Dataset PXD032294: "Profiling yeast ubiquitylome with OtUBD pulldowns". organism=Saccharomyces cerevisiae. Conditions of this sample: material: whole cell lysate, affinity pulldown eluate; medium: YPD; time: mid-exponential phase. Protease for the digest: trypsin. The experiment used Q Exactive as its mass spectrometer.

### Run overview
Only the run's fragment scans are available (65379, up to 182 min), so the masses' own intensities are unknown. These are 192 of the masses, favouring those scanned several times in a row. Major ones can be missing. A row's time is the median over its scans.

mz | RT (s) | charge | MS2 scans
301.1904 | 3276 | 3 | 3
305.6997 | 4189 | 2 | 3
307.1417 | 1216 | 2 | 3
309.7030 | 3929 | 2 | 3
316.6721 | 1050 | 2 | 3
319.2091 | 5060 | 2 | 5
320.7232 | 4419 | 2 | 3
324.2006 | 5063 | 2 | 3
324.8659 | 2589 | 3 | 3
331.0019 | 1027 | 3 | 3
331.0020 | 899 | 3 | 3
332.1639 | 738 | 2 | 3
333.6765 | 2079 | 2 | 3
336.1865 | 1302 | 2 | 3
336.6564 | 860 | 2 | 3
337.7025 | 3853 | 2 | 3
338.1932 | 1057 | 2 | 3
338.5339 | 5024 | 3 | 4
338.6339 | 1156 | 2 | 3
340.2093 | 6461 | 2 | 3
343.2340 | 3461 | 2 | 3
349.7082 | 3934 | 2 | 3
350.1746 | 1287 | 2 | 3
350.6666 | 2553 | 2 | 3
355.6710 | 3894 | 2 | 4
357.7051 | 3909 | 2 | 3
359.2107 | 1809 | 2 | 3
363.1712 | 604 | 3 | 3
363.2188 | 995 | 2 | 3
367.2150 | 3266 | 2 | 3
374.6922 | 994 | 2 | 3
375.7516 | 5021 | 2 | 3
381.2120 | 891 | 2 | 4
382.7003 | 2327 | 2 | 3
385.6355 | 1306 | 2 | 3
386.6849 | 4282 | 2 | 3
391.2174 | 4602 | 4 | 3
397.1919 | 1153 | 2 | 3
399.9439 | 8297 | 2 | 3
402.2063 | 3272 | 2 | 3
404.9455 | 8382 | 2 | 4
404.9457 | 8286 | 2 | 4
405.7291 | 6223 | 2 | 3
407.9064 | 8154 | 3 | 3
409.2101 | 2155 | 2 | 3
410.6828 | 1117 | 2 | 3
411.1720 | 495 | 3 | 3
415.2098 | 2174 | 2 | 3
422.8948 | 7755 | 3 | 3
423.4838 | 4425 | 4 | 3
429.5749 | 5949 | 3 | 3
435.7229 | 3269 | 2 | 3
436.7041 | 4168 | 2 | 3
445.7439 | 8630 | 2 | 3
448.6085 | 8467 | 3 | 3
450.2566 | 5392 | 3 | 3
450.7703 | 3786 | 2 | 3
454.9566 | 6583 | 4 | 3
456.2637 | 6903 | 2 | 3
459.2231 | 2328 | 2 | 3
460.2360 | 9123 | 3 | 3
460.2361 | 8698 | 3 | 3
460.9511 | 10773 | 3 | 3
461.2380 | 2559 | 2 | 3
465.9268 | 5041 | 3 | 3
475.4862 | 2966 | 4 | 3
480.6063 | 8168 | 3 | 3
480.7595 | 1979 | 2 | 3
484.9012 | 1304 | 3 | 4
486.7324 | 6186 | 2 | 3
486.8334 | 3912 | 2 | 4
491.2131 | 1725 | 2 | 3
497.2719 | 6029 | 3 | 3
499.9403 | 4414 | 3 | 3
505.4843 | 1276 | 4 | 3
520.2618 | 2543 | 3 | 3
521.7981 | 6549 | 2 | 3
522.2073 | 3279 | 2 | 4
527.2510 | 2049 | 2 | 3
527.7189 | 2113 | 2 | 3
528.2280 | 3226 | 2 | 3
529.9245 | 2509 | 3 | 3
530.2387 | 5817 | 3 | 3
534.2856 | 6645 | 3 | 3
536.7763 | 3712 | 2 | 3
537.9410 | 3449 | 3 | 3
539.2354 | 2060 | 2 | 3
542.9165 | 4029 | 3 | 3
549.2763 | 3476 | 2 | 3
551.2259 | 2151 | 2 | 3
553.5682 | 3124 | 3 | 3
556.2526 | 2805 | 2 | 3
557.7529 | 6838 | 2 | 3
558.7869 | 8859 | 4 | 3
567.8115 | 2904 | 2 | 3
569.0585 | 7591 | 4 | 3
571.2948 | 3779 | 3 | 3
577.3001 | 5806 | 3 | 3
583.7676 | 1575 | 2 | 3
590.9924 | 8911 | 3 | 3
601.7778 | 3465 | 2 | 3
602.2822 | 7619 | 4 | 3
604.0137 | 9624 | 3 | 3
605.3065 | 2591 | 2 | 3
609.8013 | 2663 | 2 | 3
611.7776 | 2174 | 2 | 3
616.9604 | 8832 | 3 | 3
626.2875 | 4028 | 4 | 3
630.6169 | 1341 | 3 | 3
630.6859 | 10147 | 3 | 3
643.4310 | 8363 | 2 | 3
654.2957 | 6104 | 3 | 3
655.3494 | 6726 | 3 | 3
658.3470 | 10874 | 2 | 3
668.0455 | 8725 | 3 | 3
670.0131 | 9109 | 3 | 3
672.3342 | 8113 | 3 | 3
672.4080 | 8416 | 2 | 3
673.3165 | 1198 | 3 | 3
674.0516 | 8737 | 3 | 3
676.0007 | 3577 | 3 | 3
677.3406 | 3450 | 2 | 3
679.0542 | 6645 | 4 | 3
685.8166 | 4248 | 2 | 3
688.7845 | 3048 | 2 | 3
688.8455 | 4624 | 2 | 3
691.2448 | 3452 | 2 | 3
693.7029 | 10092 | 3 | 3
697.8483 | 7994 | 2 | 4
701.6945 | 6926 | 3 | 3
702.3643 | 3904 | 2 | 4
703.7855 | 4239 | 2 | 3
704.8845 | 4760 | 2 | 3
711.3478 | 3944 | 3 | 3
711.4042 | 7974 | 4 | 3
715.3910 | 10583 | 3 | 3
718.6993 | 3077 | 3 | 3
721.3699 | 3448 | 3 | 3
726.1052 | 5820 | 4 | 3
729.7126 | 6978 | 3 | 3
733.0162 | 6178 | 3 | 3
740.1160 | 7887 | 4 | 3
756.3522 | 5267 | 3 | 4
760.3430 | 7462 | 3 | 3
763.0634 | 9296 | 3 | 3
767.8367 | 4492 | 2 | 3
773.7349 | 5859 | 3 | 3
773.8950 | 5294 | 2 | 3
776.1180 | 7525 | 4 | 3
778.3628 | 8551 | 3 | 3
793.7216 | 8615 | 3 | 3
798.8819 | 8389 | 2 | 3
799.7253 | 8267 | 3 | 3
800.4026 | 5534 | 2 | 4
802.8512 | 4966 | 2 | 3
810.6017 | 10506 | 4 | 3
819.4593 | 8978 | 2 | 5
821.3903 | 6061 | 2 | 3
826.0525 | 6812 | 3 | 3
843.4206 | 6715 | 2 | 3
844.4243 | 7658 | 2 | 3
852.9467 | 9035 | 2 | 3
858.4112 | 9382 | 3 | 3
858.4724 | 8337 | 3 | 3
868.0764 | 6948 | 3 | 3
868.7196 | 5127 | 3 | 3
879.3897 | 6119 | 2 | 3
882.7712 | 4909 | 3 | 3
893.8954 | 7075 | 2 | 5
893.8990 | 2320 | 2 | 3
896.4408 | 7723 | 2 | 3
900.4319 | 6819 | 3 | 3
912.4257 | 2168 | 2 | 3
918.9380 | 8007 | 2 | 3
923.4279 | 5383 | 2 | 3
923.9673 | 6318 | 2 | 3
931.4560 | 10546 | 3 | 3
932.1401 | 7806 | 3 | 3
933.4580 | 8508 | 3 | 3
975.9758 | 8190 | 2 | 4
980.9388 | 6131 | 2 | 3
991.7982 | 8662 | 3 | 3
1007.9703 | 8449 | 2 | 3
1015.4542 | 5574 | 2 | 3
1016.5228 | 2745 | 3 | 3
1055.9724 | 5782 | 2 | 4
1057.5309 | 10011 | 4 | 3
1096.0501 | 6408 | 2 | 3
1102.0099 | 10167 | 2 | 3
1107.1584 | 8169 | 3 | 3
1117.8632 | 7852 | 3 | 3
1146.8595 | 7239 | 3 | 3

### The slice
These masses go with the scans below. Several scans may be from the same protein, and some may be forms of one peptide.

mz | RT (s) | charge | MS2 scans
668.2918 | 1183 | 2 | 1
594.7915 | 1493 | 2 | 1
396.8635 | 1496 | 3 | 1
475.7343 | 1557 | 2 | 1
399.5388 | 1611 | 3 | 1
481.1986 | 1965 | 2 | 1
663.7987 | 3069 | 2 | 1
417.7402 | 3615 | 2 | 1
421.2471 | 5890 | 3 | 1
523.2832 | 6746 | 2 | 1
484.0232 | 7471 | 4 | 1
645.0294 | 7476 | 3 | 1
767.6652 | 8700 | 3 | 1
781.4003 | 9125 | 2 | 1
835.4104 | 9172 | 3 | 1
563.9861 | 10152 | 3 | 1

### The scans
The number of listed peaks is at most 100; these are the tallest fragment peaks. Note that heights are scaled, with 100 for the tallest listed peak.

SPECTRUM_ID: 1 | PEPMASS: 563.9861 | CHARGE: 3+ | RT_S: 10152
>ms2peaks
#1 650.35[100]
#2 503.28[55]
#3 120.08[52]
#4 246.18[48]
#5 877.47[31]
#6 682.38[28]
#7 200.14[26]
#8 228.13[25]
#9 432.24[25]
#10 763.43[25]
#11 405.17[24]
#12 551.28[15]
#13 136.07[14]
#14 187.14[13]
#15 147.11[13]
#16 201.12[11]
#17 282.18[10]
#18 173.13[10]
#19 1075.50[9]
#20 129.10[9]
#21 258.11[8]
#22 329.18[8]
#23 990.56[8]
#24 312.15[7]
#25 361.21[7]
Interpretation: LSVAESLLNIFAADVK [99%]
Marked peaks: {"147.11": "y1", "246.18": "y2", "361.21": "y3", "432.24": "y4", "503.28": "y5", "650.35": "y6", "763.43": "y7", "877.47": "y8", "990.56": "y9", "201.12": "b2", "129.10": "y1-H2O", "282.18": "b3-H2O", "682.38": "b7-H2O", "173.13": "a2", "200.14": "int LN-CO", "228.13": "int LN", "258.11": "int AAD", "405.17": "int FAAD", "120.08": "imm. F"}

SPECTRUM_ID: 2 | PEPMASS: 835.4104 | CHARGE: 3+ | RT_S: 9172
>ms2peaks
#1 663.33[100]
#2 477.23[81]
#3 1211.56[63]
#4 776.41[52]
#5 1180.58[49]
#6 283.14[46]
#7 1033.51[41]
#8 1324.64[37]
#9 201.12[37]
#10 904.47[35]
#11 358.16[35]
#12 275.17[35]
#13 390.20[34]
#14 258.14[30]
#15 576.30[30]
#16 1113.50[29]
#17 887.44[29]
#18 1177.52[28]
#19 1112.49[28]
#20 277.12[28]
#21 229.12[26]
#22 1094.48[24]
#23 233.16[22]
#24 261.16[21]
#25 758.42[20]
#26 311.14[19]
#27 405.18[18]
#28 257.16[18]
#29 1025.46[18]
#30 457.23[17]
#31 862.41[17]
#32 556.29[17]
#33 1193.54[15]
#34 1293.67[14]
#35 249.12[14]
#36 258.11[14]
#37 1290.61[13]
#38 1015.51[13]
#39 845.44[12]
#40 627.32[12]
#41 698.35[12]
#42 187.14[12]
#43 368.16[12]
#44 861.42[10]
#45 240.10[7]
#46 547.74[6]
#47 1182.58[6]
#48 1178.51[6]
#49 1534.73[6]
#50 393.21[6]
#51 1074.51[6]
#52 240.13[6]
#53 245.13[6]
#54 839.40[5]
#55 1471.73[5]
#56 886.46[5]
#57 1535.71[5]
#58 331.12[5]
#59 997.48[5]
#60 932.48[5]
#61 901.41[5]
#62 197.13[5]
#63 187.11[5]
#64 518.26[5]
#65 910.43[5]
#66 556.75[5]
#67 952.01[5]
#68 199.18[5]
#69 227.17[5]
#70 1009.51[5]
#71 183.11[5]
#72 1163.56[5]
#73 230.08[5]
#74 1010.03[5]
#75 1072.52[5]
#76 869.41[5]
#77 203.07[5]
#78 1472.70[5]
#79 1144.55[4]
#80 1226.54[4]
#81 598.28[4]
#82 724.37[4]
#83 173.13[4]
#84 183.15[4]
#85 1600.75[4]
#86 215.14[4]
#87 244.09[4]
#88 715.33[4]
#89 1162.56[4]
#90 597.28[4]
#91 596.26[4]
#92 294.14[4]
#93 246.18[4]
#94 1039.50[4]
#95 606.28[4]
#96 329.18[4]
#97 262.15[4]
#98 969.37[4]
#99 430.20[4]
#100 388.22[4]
Interpretation: YFGLDKDADSVLFEQLSVSDQK [99%]
Marked peaks: {"275.17": "y2", "390.20": "y3", "477.23": "y4", "576.30": "y5", "663.33": "y6", "776.41": "y7", "904.47": "y8", "1033.51": "y9", "1180.58": "y10", "1293.67": "y11", "311.14": "b2", "368.16": "b3", "596.26": "b5", "724.37": "b6", "839.40": "b7", "910.43": "b8", "1025.46": "b9", "1112.49": "b10", "556.75": "b10 2+", "1211.56": "b11", "606.28": "b11 2+", "1324.64": "b12", "1600.75": "b14", "257.16": "y2-H2O", "258.14": "y2-NH3", "886.46": "y8-H2O", "887.44": "y8-NH3", "1015.51": "y9-H2O", "1162.56": "y10-H2O", "1163.56": "y10-NH3", "1094.48": "b10-H2O", "547.74": "b10-H2O 2+", "1193.54": "b11-H2O", "597.28": "b11-H2O 2+", "283.14": "a2", "173.13": "int LS-CO", "183.11": "int LS-H2O", "187.11": "int SV", "201.12": "int LS", "203.07": "int DS", "229.12": "int LD", "233.16": "int LF-CO", "240.10": "int EQ-H2O", "244.09": "int DQ", "249.12": "int FE-CO", "258.11": "int EQ", "261.16": "int LF", "277.12": "int FE", "329.18": "int QLS", "331.12": "int SDQ", "405.18": "int FEQ", "430.20": "int DKDA", "518.26": "int LFEQ", "1113.50": "b10 isotope"}

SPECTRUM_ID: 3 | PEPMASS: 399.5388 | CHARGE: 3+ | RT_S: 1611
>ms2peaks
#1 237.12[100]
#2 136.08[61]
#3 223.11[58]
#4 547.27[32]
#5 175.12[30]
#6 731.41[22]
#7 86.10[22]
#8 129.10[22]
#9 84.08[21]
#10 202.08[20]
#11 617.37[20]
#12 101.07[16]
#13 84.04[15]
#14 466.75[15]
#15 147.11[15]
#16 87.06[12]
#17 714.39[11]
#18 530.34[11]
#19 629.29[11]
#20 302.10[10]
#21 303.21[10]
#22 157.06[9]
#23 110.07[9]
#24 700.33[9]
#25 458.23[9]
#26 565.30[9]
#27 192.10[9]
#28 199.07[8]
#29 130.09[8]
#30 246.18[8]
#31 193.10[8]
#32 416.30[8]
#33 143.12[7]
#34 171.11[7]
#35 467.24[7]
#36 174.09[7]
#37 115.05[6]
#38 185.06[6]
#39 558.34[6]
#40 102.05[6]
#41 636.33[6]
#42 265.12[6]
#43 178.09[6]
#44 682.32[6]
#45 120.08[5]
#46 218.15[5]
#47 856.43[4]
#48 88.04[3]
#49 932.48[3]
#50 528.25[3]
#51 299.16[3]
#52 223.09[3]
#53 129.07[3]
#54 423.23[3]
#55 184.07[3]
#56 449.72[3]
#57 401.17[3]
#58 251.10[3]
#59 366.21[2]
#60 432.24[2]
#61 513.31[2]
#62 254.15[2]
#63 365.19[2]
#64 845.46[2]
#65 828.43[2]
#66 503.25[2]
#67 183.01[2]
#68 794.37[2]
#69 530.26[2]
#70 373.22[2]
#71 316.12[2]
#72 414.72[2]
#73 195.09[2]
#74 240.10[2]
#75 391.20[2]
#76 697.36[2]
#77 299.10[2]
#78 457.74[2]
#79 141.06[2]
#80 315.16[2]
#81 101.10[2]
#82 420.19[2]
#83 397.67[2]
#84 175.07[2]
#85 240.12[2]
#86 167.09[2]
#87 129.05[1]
Interpretation: TYSNNSNLKR [99%]
Marked peaks: {"175.12": "y1", "303.21": "y2", "416.30": "y3", "530.34": "y4", "617.37": "y5", "731.41": "y6", "366.21": "y6 2+", "423.23": "y7 2+", "932.48": "y8", "466.75": "y8 2+", "265.12": "b2", "513.31": "y4-NH3", "714.39": "y6-NH3", "828.43": "y7-NH3", "414.72": "y7-NH3 2+", "457.74": "y8-H2O 2+", "458.23": "y8-NH3 2+", "237.12": "a2", "184.07": "int SN-H2O", "202.08": "int SN", "223.11": "int YS-CO", "251.10": "int YS", "315.16": "int SNL", "316.12": "int SNN", "84.08": "imm. K-NH3", "86.10": "imm. L/I", "87.06": "imm. N", "136.08": "imm. Y"}

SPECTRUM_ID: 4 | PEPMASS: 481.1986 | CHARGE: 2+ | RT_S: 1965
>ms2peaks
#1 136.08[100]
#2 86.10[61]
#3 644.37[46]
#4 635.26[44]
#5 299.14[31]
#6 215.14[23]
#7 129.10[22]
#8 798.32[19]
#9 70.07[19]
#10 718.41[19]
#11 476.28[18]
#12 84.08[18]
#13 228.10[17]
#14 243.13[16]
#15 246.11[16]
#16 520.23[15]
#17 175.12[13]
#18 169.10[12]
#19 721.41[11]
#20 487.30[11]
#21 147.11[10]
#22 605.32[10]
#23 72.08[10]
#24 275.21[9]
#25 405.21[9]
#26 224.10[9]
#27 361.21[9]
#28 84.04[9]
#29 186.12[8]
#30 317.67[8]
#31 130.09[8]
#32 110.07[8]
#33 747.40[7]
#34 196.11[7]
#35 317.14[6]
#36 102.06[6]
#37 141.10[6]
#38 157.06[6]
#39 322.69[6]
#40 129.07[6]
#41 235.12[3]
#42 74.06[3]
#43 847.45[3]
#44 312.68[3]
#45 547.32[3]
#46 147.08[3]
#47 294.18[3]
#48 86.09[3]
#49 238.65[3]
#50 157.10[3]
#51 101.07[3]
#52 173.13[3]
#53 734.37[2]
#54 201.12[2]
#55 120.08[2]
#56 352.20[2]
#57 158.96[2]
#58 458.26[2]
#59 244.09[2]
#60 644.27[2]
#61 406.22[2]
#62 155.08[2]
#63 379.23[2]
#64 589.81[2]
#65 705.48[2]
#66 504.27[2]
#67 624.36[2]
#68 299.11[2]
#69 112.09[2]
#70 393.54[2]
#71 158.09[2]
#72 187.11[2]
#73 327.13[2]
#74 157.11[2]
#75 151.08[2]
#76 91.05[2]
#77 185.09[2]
Interpretation: YYDDTER [99%]
Marked peaks: {"175.12": "y1", "405.21": "y3", "520.23": "y4", "635.26": "y5", "798.32": "y6", "327.13": "b2", "157.11": "y1-H2O", "158.09": "y1-NH3", "299.14": "a2", "74.06": "imm. T", "84.04": "imm. E-H2O", "102.06": "imm. E", "112.09": "imm. R-NH3", "136.08": "imm. Y"}

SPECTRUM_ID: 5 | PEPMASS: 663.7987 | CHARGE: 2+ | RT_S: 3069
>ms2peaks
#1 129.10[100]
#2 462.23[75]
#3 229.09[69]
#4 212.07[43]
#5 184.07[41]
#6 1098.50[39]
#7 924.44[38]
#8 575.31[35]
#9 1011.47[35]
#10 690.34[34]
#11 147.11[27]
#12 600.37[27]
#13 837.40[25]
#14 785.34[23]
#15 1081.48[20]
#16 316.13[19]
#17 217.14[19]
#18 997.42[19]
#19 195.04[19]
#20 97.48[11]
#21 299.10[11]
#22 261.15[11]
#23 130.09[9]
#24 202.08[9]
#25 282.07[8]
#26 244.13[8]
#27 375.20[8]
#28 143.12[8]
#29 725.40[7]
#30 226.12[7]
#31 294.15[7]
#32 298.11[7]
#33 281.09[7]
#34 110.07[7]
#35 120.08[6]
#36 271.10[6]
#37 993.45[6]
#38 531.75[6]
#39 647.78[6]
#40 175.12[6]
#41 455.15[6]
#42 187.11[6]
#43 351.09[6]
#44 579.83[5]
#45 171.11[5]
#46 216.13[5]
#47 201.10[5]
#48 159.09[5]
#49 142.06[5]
Interpretation: NNSSSFDISNNK [99%]
Marked peaks: {"147.11": "y1", "261.15": "y2", "375.20": "y3", "462.23": "y4", "575.31": "y5", "690.34": "y6", "837.40": "y7", "924.44": "y8", "1011.47": "y9", "1098.50": "y10", "229.09": "b2", "316.13": "b3", "129.10": "y1-H2O", "130.09": "y1-NH3", "244.13": "y2-NH3", "993.45": "y9-H2O", "1081.48": "y10-NH3", "212.07": "b2-NH3", "298.11": "b3-H2O", "299.10": "b3-NH3", "201.10": "a2", "184.07": "int NS-H2O", "202.08": "int NS", "120.08": "imm. F"}

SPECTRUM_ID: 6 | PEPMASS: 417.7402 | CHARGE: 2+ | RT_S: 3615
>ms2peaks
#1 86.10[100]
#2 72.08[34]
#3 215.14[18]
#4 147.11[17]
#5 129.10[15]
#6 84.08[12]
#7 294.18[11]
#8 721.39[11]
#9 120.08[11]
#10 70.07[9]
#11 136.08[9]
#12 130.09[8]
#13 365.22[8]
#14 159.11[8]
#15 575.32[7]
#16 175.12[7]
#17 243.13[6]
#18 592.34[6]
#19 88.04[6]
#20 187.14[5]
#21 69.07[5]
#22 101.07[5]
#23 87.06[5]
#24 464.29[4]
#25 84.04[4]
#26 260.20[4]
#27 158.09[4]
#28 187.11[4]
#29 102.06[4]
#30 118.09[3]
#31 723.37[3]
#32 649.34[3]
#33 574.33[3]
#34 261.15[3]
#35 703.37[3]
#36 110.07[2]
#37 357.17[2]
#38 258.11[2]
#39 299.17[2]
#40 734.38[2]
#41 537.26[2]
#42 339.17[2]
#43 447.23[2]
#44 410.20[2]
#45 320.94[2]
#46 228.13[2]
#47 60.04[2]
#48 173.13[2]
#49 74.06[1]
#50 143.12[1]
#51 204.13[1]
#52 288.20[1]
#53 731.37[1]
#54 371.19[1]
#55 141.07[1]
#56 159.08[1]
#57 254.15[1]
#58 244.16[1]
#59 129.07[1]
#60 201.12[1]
Interpretation: IEQVAFK [99%]
Marked peaks: {"147.11": "y1", "294.18": "y2", "365.22": "y3", "464.29": "y4", "592.34": "y5", "721.39": "y6", "243.13": "b2", "371.19": "b3", "129.10": "y1-H2O", "130.09": "y1-NH3", "575.32": "y5-NH3", "703.37": "y6-H2O", "215.14": "a2", "228.13": "int QV", "258.11": "int EQ", "299.17": "int QVA", "339.17": "int EQV-H2O", "357.17": "int EQV", "72.08": "imm. V", "84.04": "imm. E-H2O", "84.08": "imm. K-NH3", "86.10": "imm. L/I", "101.07": "imm. Q", "102.06": "imm. E", "120.08": "imm. F"}

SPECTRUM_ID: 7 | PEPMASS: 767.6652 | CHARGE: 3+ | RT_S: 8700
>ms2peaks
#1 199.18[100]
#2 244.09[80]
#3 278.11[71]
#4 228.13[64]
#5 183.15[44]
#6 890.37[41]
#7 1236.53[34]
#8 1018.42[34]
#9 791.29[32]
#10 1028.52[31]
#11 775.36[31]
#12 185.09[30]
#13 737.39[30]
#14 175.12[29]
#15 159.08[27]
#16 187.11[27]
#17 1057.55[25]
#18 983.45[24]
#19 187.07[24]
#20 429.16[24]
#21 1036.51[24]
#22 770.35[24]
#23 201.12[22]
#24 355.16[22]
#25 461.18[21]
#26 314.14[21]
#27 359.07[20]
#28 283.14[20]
Interpretation: DPTDVELFM[Oxidation]FAQVNSEHC[Methylthio]R picked at isotope +1 [99%]
Marked peaks: {"175.12": "y1", "461.18": "y3", "791.29": "y6", "890.37": "y7", "1018.42": "y8", "1236.53": "y10", "314.14": "b3", "429.16": "b4", "770.35": "b7", "185.09": "a2"}

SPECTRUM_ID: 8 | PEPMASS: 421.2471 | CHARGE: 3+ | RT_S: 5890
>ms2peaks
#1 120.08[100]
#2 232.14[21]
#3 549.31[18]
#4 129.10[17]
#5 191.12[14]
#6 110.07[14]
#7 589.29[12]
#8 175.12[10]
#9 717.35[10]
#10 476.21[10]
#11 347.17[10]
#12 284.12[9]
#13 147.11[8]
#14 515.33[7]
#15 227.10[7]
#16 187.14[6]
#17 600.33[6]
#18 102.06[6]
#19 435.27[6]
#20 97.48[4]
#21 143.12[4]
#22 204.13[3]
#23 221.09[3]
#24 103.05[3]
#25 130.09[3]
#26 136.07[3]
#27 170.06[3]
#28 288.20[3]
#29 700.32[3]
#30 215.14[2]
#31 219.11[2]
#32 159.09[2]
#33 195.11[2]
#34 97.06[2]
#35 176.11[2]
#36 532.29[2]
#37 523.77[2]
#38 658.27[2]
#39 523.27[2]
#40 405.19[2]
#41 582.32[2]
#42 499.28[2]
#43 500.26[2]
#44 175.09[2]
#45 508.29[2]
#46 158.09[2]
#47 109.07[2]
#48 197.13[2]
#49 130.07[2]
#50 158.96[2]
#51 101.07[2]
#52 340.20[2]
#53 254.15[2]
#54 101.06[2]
Interpretation: KQIETINFLR [99%]
Marked peaks: {"175.12": "y1", "288.20": "y2", "435.27": "y3", "549.31": "y4", "499.28": "b4", "600.33": "b5", "158.09": "y1-NH3", "532.29": "y4-NH3", "120.08": "b2-H2O 2+", "582.32": "b5-H2O", "187.14": "int TI-CO", "197.13": "int TI-H2O", "215.14": "int TI", "101.07": "imm. Q", "102.06": "imm. E"}

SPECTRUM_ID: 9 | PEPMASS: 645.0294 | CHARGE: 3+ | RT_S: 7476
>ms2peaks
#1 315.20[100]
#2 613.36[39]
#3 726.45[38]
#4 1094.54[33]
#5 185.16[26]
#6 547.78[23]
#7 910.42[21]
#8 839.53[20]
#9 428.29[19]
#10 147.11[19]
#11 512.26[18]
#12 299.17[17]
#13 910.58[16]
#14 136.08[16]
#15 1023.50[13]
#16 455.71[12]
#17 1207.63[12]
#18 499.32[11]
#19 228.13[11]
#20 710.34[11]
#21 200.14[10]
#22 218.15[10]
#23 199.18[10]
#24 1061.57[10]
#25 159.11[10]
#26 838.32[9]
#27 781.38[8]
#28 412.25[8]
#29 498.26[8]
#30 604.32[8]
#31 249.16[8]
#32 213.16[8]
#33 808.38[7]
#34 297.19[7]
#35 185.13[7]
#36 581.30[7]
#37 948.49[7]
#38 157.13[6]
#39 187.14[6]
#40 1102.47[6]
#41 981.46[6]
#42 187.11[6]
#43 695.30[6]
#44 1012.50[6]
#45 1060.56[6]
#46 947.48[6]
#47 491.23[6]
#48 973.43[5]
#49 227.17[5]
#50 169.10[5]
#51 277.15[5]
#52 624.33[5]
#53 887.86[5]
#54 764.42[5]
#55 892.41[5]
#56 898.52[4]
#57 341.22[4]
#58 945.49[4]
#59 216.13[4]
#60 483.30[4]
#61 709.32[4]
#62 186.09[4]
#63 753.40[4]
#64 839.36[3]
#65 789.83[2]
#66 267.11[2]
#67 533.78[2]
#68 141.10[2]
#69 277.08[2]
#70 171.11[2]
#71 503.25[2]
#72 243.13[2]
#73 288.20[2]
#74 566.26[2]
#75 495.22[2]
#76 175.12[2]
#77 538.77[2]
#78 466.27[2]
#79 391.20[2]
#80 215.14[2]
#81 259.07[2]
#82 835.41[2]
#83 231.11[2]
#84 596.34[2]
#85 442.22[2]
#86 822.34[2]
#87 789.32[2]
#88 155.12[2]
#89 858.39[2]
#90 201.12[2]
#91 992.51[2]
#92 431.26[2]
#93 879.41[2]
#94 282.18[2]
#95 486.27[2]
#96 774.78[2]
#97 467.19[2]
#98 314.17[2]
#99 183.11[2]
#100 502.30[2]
Interpretation: SKVEHEAELALLNALPAK [99%]
Marked peaks: {"147.11": "y1", "218.15": "y2", "428.29": "y4", "499.32": "y5", "613.36": "y6", "726.45": "y7", "839.53": "y8", "910.58": "y9", "216.13": "b2", "315.20": "b3", "581.30": "b5", "710.34": "b6", "781.38": "b7", "391.20": "b7 2+", "910.42": "b8", "455.71": "b8 2+", "512.26": "b9 2+", "1094.54": "b10", "547.78": "b10 2+", "1207.63": "b11", "604.32": "b11 2+", "753.40": "b14 2+", "200.14": "y2-H2O", "201.12": "y2-NH3", "596.34": "y6-NH3", "297.19": "b3-H2O", "892.41": "b8-H2O", "503.25": "b9-H2O 2+", "538.77": "b10-H2O 2+", "141.10": "int PA-CO", "157.13": "int LA-CO", "169.10": "int PA", "185.13": "int LA", "186.09": "int NA", "199.18": "int LL-CO", "215.14": "int EL-CO", "227.17": "int LL", "228.13": "int LN", "243.13": "int EL", "267.11": "int EH", "282.18": "int ALP", "299.17": "int LNA", "314.17": "int AEL", "341.22": "int LLN", "412.25": "int ALLN", "467.19": "int EHEA", "495.22": "int VEHE"}

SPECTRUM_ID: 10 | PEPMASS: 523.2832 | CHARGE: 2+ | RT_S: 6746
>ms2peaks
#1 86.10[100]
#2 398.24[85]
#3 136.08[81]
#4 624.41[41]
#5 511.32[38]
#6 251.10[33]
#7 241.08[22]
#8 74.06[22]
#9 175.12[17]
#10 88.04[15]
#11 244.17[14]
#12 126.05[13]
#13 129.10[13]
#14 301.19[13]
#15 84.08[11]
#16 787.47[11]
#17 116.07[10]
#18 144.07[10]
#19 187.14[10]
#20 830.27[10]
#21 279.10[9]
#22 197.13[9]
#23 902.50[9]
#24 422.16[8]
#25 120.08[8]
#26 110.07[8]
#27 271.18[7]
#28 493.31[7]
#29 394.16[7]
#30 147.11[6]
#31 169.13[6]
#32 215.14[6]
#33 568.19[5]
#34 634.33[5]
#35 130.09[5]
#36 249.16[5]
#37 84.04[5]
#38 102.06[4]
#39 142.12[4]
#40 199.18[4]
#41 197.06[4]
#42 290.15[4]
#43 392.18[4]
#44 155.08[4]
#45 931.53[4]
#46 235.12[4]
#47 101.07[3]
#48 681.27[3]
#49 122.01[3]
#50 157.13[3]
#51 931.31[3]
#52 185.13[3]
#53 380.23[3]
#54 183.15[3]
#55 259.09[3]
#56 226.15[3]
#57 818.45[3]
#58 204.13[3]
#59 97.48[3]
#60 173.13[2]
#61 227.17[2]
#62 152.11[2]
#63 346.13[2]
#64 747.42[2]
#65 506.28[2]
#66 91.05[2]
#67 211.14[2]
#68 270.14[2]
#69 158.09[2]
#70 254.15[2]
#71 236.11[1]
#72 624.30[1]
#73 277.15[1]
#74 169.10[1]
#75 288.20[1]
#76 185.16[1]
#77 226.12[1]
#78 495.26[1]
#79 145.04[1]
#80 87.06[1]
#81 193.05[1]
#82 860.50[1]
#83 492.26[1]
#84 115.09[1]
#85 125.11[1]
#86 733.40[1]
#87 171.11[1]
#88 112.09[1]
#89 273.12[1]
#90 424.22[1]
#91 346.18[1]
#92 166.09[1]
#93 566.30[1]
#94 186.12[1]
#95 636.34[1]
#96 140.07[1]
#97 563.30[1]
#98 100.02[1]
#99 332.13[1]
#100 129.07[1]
Interpretation: [Acetyl]-TDYILPGPK [99%]
Marked peaks: {"147.11": "y1", "244.17": "y2", "301.19": "y3", "398.24": "y4", "511.32": "y5", "624.41": "y6", "787.47": "y7", "902.50": "y8", "144.07": "b1", "259.09": "b2", "422.16": "b3", "129.10": "y1-H2O", "130.09": "y1-NH3", "226.15": "y2-H2O", "380.23": "y4-H2O", "241.08": "b2-H2O", "116.07": "a1", "394.16": "a3", "155.08": "int PG", "183.15": "int LP-CO", "199.18": "int IL-CO", "211.14": "int LP", "227.17": "int IL", "249.16": "int YI-CO", "251.10": "int DY-CO", "277.15": "int YI", "279.10": "int DY", "392.18": "int DYI", "74.06": "imm. T", "84.08": "imm. K-NH3", "86.10": "imm. L/I", "88.04": "imm. D", "136.08": "imm. Y"}

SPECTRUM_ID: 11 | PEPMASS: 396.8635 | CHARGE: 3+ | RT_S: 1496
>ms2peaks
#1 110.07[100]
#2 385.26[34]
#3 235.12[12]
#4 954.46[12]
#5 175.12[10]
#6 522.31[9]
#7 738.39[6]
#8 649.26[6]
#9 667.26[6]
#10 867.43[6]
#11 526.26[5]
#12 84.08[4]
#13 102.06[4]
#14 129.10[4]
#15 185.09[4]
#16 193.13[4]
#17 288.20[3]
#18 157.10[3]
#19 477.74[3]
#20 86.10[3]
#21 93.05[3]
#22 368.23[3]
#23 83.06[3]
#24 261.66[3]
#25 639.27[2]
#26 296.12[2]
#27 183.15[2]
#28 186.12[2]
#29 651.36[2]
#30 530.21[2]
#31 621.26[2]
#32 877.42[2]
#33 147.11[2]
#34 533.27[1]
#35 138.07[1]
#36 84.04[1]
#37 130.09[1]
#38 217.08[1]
Interpretation: HPSESEHPIR [99%]
Marked peaks: {"175.12": "y1", "288.20": "y2", "385.26": "y3", "193.13": "y3 2+", "522.31": "y4", "261.66": "y4 2+", "651.36": "y5", "738.39": "y6", "867.43": "y7", "954.46": "y8", "477.74": "y8 2+", "526.26": "y9 2+", "235.12": "b2", "667.26": "b6", "368.23": "y3-NH3", "649.26": "b6-H2O", "639.27": "a6", "157.10": "int PS-CO", "185.09": "int PS", "217.08": "int SE", "530.21": "int PSESE", "84.04": "imm. E-H2O", "86.10": "imm. L/I", "102.06": "imm. E", "110.07": "imm. H"}

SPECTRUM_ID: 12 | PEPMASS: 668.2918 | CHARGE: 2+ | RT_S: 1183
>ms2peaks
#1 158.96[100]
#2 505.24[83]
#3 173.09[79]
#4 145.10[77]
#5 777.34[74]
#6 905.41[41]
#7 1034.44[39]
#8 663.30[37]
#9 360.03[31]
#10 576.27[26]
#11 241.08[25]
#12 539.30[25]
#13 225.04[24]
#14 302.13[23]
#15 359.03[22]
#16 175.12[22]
Interpretation: TAEEQNSASNER [99%]
Marked peaks: {"175.12": "y1", "505.24": "y4", "576.27": "y5", "663.30": "y6", "777.34": "y7", "905.41": "y8", "1034.44": "y9", "173.09": "b2", "302.13": "b3", "145.10": "a2"}

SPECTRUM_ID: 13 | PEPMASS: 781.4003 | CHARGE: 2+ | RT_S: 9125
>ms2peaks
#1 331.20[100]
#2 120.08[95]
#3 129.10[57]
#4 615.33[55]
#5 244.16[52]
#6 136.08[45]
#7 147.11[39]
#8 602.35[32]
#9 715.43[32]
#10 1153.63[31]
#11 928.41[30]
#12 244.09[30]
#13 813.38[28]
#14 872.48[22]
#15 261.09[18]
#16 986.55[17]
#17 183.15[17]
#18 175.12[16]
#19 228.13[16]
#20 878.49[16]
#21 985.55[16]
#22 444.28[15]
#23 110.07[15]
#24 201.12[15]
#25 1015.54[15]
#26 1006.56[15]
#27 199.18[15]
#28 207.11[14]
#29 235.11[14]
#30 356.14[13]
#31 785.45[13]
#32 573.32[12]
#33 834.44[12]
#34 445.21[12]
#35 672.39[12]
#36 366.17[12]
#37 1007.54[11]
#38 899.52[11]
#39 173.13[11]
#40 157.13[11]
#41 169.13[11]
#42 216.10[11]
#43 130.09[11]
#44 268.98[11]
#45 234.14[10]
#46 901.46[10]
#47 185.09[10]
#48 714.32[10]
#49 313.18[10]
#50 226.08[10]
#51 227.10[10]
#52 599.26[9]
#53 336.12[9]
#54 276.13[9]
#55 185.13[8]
Interpretation: SSSFFQYISALPSK [99%]
Marked peaks: {"147.11": "y1", "234.14": "y2", "331.20": "y3", "444.28": "y4", "602.35": "y6", "715.43": "y7", "878.49": "y8", "1006.56": "y9", "1153.63": "y10", "129.10": "y1-H2O", "130.09": "y1-NH3", "313.18": "y3-H2O", "244.09": "b3-H2O", "157.13": "int AL-CO", "173.13": "int IS-CO", "185.09": "int PS", "185.13": "int AL", "201.12": "int IS", "207.11": "int SF-CO", "235.11": "int SF", "276.13": "int FQ", "120.08": "imm. F", "136.08": "imm. Y"}

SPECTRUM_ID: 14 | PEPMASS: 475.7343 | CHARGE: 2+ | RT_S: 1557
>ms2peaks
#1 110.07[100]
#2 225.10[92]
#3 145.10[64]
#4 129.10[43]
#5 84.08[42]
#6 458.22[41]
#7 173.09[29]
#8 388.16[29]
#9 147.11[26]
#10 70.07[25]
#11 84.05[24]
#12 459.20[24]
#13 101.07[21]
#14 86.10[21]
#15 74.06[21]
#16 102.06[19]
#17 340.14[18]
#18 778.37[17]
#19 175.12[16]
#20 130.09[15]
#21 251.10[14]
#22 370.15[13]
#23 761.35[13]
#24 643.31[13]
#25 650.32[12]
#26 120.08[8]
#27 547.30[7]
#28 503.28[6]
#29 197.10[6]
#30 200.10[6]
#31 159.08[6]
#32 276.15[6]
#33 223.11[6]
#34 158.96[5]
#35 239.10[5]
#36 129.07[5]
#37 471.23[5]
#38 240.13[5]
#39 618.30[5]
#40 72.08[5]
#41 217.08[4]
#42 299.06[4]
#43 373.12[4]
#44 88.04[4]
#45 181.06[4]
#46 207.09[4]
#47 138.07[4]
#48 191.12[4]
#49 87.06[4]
Interpretation: TAQM[Oxidation]NLEK [99%]
Marked peaks: {"147.11": "y1", "276.15": "y2", "503.28": "y4", "650.32": "y5", "778.37": "y6", "173.09": "b2", "129.10": "y1-H2O", "130.09": "y1-NH3", "761.35": "y6-NH3", "74.06": "a1", "145.10": "a2", "84.05": "imm. E-H2O", "84.08": "imm. K-NH3", "86.10": "imm. L/I", "87.06": "imm. N", "101.07": "imm. Q", "102.06": "imm. E"}

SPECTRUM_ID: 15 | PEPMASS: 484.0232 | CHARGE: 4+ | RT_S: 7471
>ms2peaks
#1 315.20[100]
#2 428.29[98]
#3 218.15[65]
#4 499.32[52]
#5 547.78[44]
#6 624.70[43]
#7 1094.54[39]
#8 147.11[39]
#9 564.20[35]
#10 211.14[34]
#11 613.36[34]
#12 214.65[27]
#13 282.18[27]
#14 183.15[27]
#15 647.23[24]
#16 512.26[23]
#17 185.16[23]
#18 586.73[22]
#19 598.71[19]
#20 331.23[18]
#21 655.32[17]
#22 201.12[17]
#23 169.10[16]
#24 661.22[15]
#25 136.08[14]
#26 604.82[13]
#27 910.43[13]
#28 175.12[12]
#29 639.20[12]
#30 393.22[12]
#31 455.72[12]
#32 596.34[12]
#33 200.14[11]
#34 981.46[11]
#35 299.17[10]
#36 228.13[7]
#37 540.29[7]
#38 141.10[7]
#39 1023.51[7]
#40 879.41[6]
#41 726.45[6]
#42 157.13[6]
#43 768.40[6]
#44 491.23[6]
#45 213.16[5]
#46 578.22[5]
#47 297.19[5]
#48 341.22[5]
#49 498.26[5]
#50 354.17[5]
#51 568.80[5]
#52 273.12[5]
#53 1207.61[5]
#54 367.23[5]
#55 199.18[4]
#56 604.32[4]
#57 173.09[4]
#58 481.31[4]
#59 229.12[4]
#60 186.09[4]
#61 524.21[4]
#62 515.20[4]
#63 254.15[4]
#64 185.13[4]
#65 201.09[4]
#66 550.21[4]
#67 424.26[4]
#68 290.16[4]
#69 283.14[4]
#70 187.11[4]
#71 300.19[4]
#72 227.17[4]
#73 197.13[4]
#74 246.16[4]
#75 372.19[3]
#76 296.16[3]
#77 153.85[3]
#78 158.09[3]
Same neutral mass as scan 9, in a different charge state and at about the same time. Shared peaks include that scan's b11, b11 2+, y1, y2, y4, y5, y6 and y7.
Interpretation: SKVEHEAELALLNALPAK [98%]
Marked peaks: {"147.11": "y1", "218.15": "y2", "428.29": "y4", "214.65": "y4 2+", "499.32": "y5", "613.36": "y6", "726.45": "y7", "315.20": "b3", "910.43": "b8", "455.72": "b8 2+", "1023.51": "b9", "512.26": "b9 2+", "1094.54": "b10", "547.78": "b10 2+", "1207.61": "b11", "604.32": "b11 2+", "540.29": "b15 3+", "200.14": "y2-H2O", "201.12": "y2-NH3", "596.34": "y6-NH3", "297.19": "b3-H2O", "141.10": "int PA-CO", "157.13": "int LA-CO", "158.09": "int NA-CO", "169.10": "int PA", "173.09": "int EA-CO", "183.15": "int LP-CO", "185.13": "int LA", "186.09": "int NA", "199.18": "int LL-CO", "201.09": "int EA", "211.14": "int LP", "227.17": "int LL", "228.13": "int LN", "229.12": "int VE", "282.18": "int ALP", "299.17": "int LNA", "341.22": "int LLN"}

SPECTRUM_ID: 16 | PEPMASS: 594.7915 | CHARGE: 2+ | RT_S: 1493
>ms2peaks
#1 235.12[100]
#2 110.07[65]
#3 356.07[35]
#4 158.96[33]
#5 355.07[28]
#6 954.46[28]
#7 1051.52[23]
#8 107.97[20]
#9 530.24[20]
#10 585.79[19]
Interpretation: HPSESEHPIR [60%]; else none of these [40%]
Marked peaks: {"954.46": "y8", "1051.52": "y9", "235.12": "b2", "585.79": "prec-H2O 2+", "110.07": "imm. H"}

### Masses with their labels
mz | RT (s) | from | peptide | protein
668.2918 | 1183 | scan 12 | TAEEQNSASNER | VPS21
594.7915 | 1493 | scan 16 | HPSESEHPIR (uncertain) | NUP84, if the peptide is right
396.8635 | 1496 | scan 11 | HPSESEHPIR | NUP84
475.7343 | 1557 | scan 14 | TAQM[Oxidation]NLEK | URB1
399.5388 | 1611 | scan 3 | TYSNNSNLKR | NUG1
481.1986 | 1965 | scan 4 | YYDDTER | URB1
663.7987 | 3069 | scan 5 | NNSSSFDISNNK | NOP13
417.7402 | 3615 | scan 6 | IEQVAFK | YDR061W
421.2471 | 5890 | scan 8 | KQIETINFLR | NUP84
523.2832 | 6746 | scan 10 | [Acetyl]-TDYILPGPK | ADE6
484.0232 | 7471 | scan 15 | SKVEHEAELALLNALPAK | NUG1
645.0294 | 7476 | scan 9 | SKVEHEAELALLNALPAK | NUG1
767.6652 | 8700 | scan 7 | DPTDVELFM[Oxidation]FAQVNSEHC[Methylthio]R picked at isotope +1 | ADE6
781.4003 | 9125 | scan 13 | SSSFFQYISALPSK | URB1
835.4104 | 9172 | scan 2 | YFGLDKDADSVLFEQLSVSDQK | YDR061W
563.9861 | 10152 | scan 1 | LSVAESLLNIFAADVK | ADE6

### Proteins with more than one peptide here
- Scans 1, 7 and 10: 3 peptides of Phosphoribosylformylglycinamidine synthase (ADE6, P38972). These scans cover residues 2-10, 237-255 and 758-773 of its 1358 residues.
- Scans 2 and 6: 2 peptides of Uncharacterized ABC transporter ATP-binding protein YDR061W (YDR061W, Q12298). These scans cover residues 83-89 and 443-464 of its 539 residues.
- Scans 3, 9 and 15: 2 peptides of Nuclear GTP-binding protein NUG1 (NUG1, P40010). These scans cover residues 270-279 and 350-367 of its 520 residues.
- Scans 4, 13 and 14: 3 peptides of Nucleolar pre-ribosomal-associated protein 1 (URB1, P34241). These scans cover residues 765-778, 1407-1413 and 1492-1499 of its 1764 residues.
- Scans 8 and 11: 2 peptides of Nucleoporin NUP84 (NUP84, P52891). These scans cover residues 335-344 and 460-469 of its 726 residues. Scan 16 may belong here too.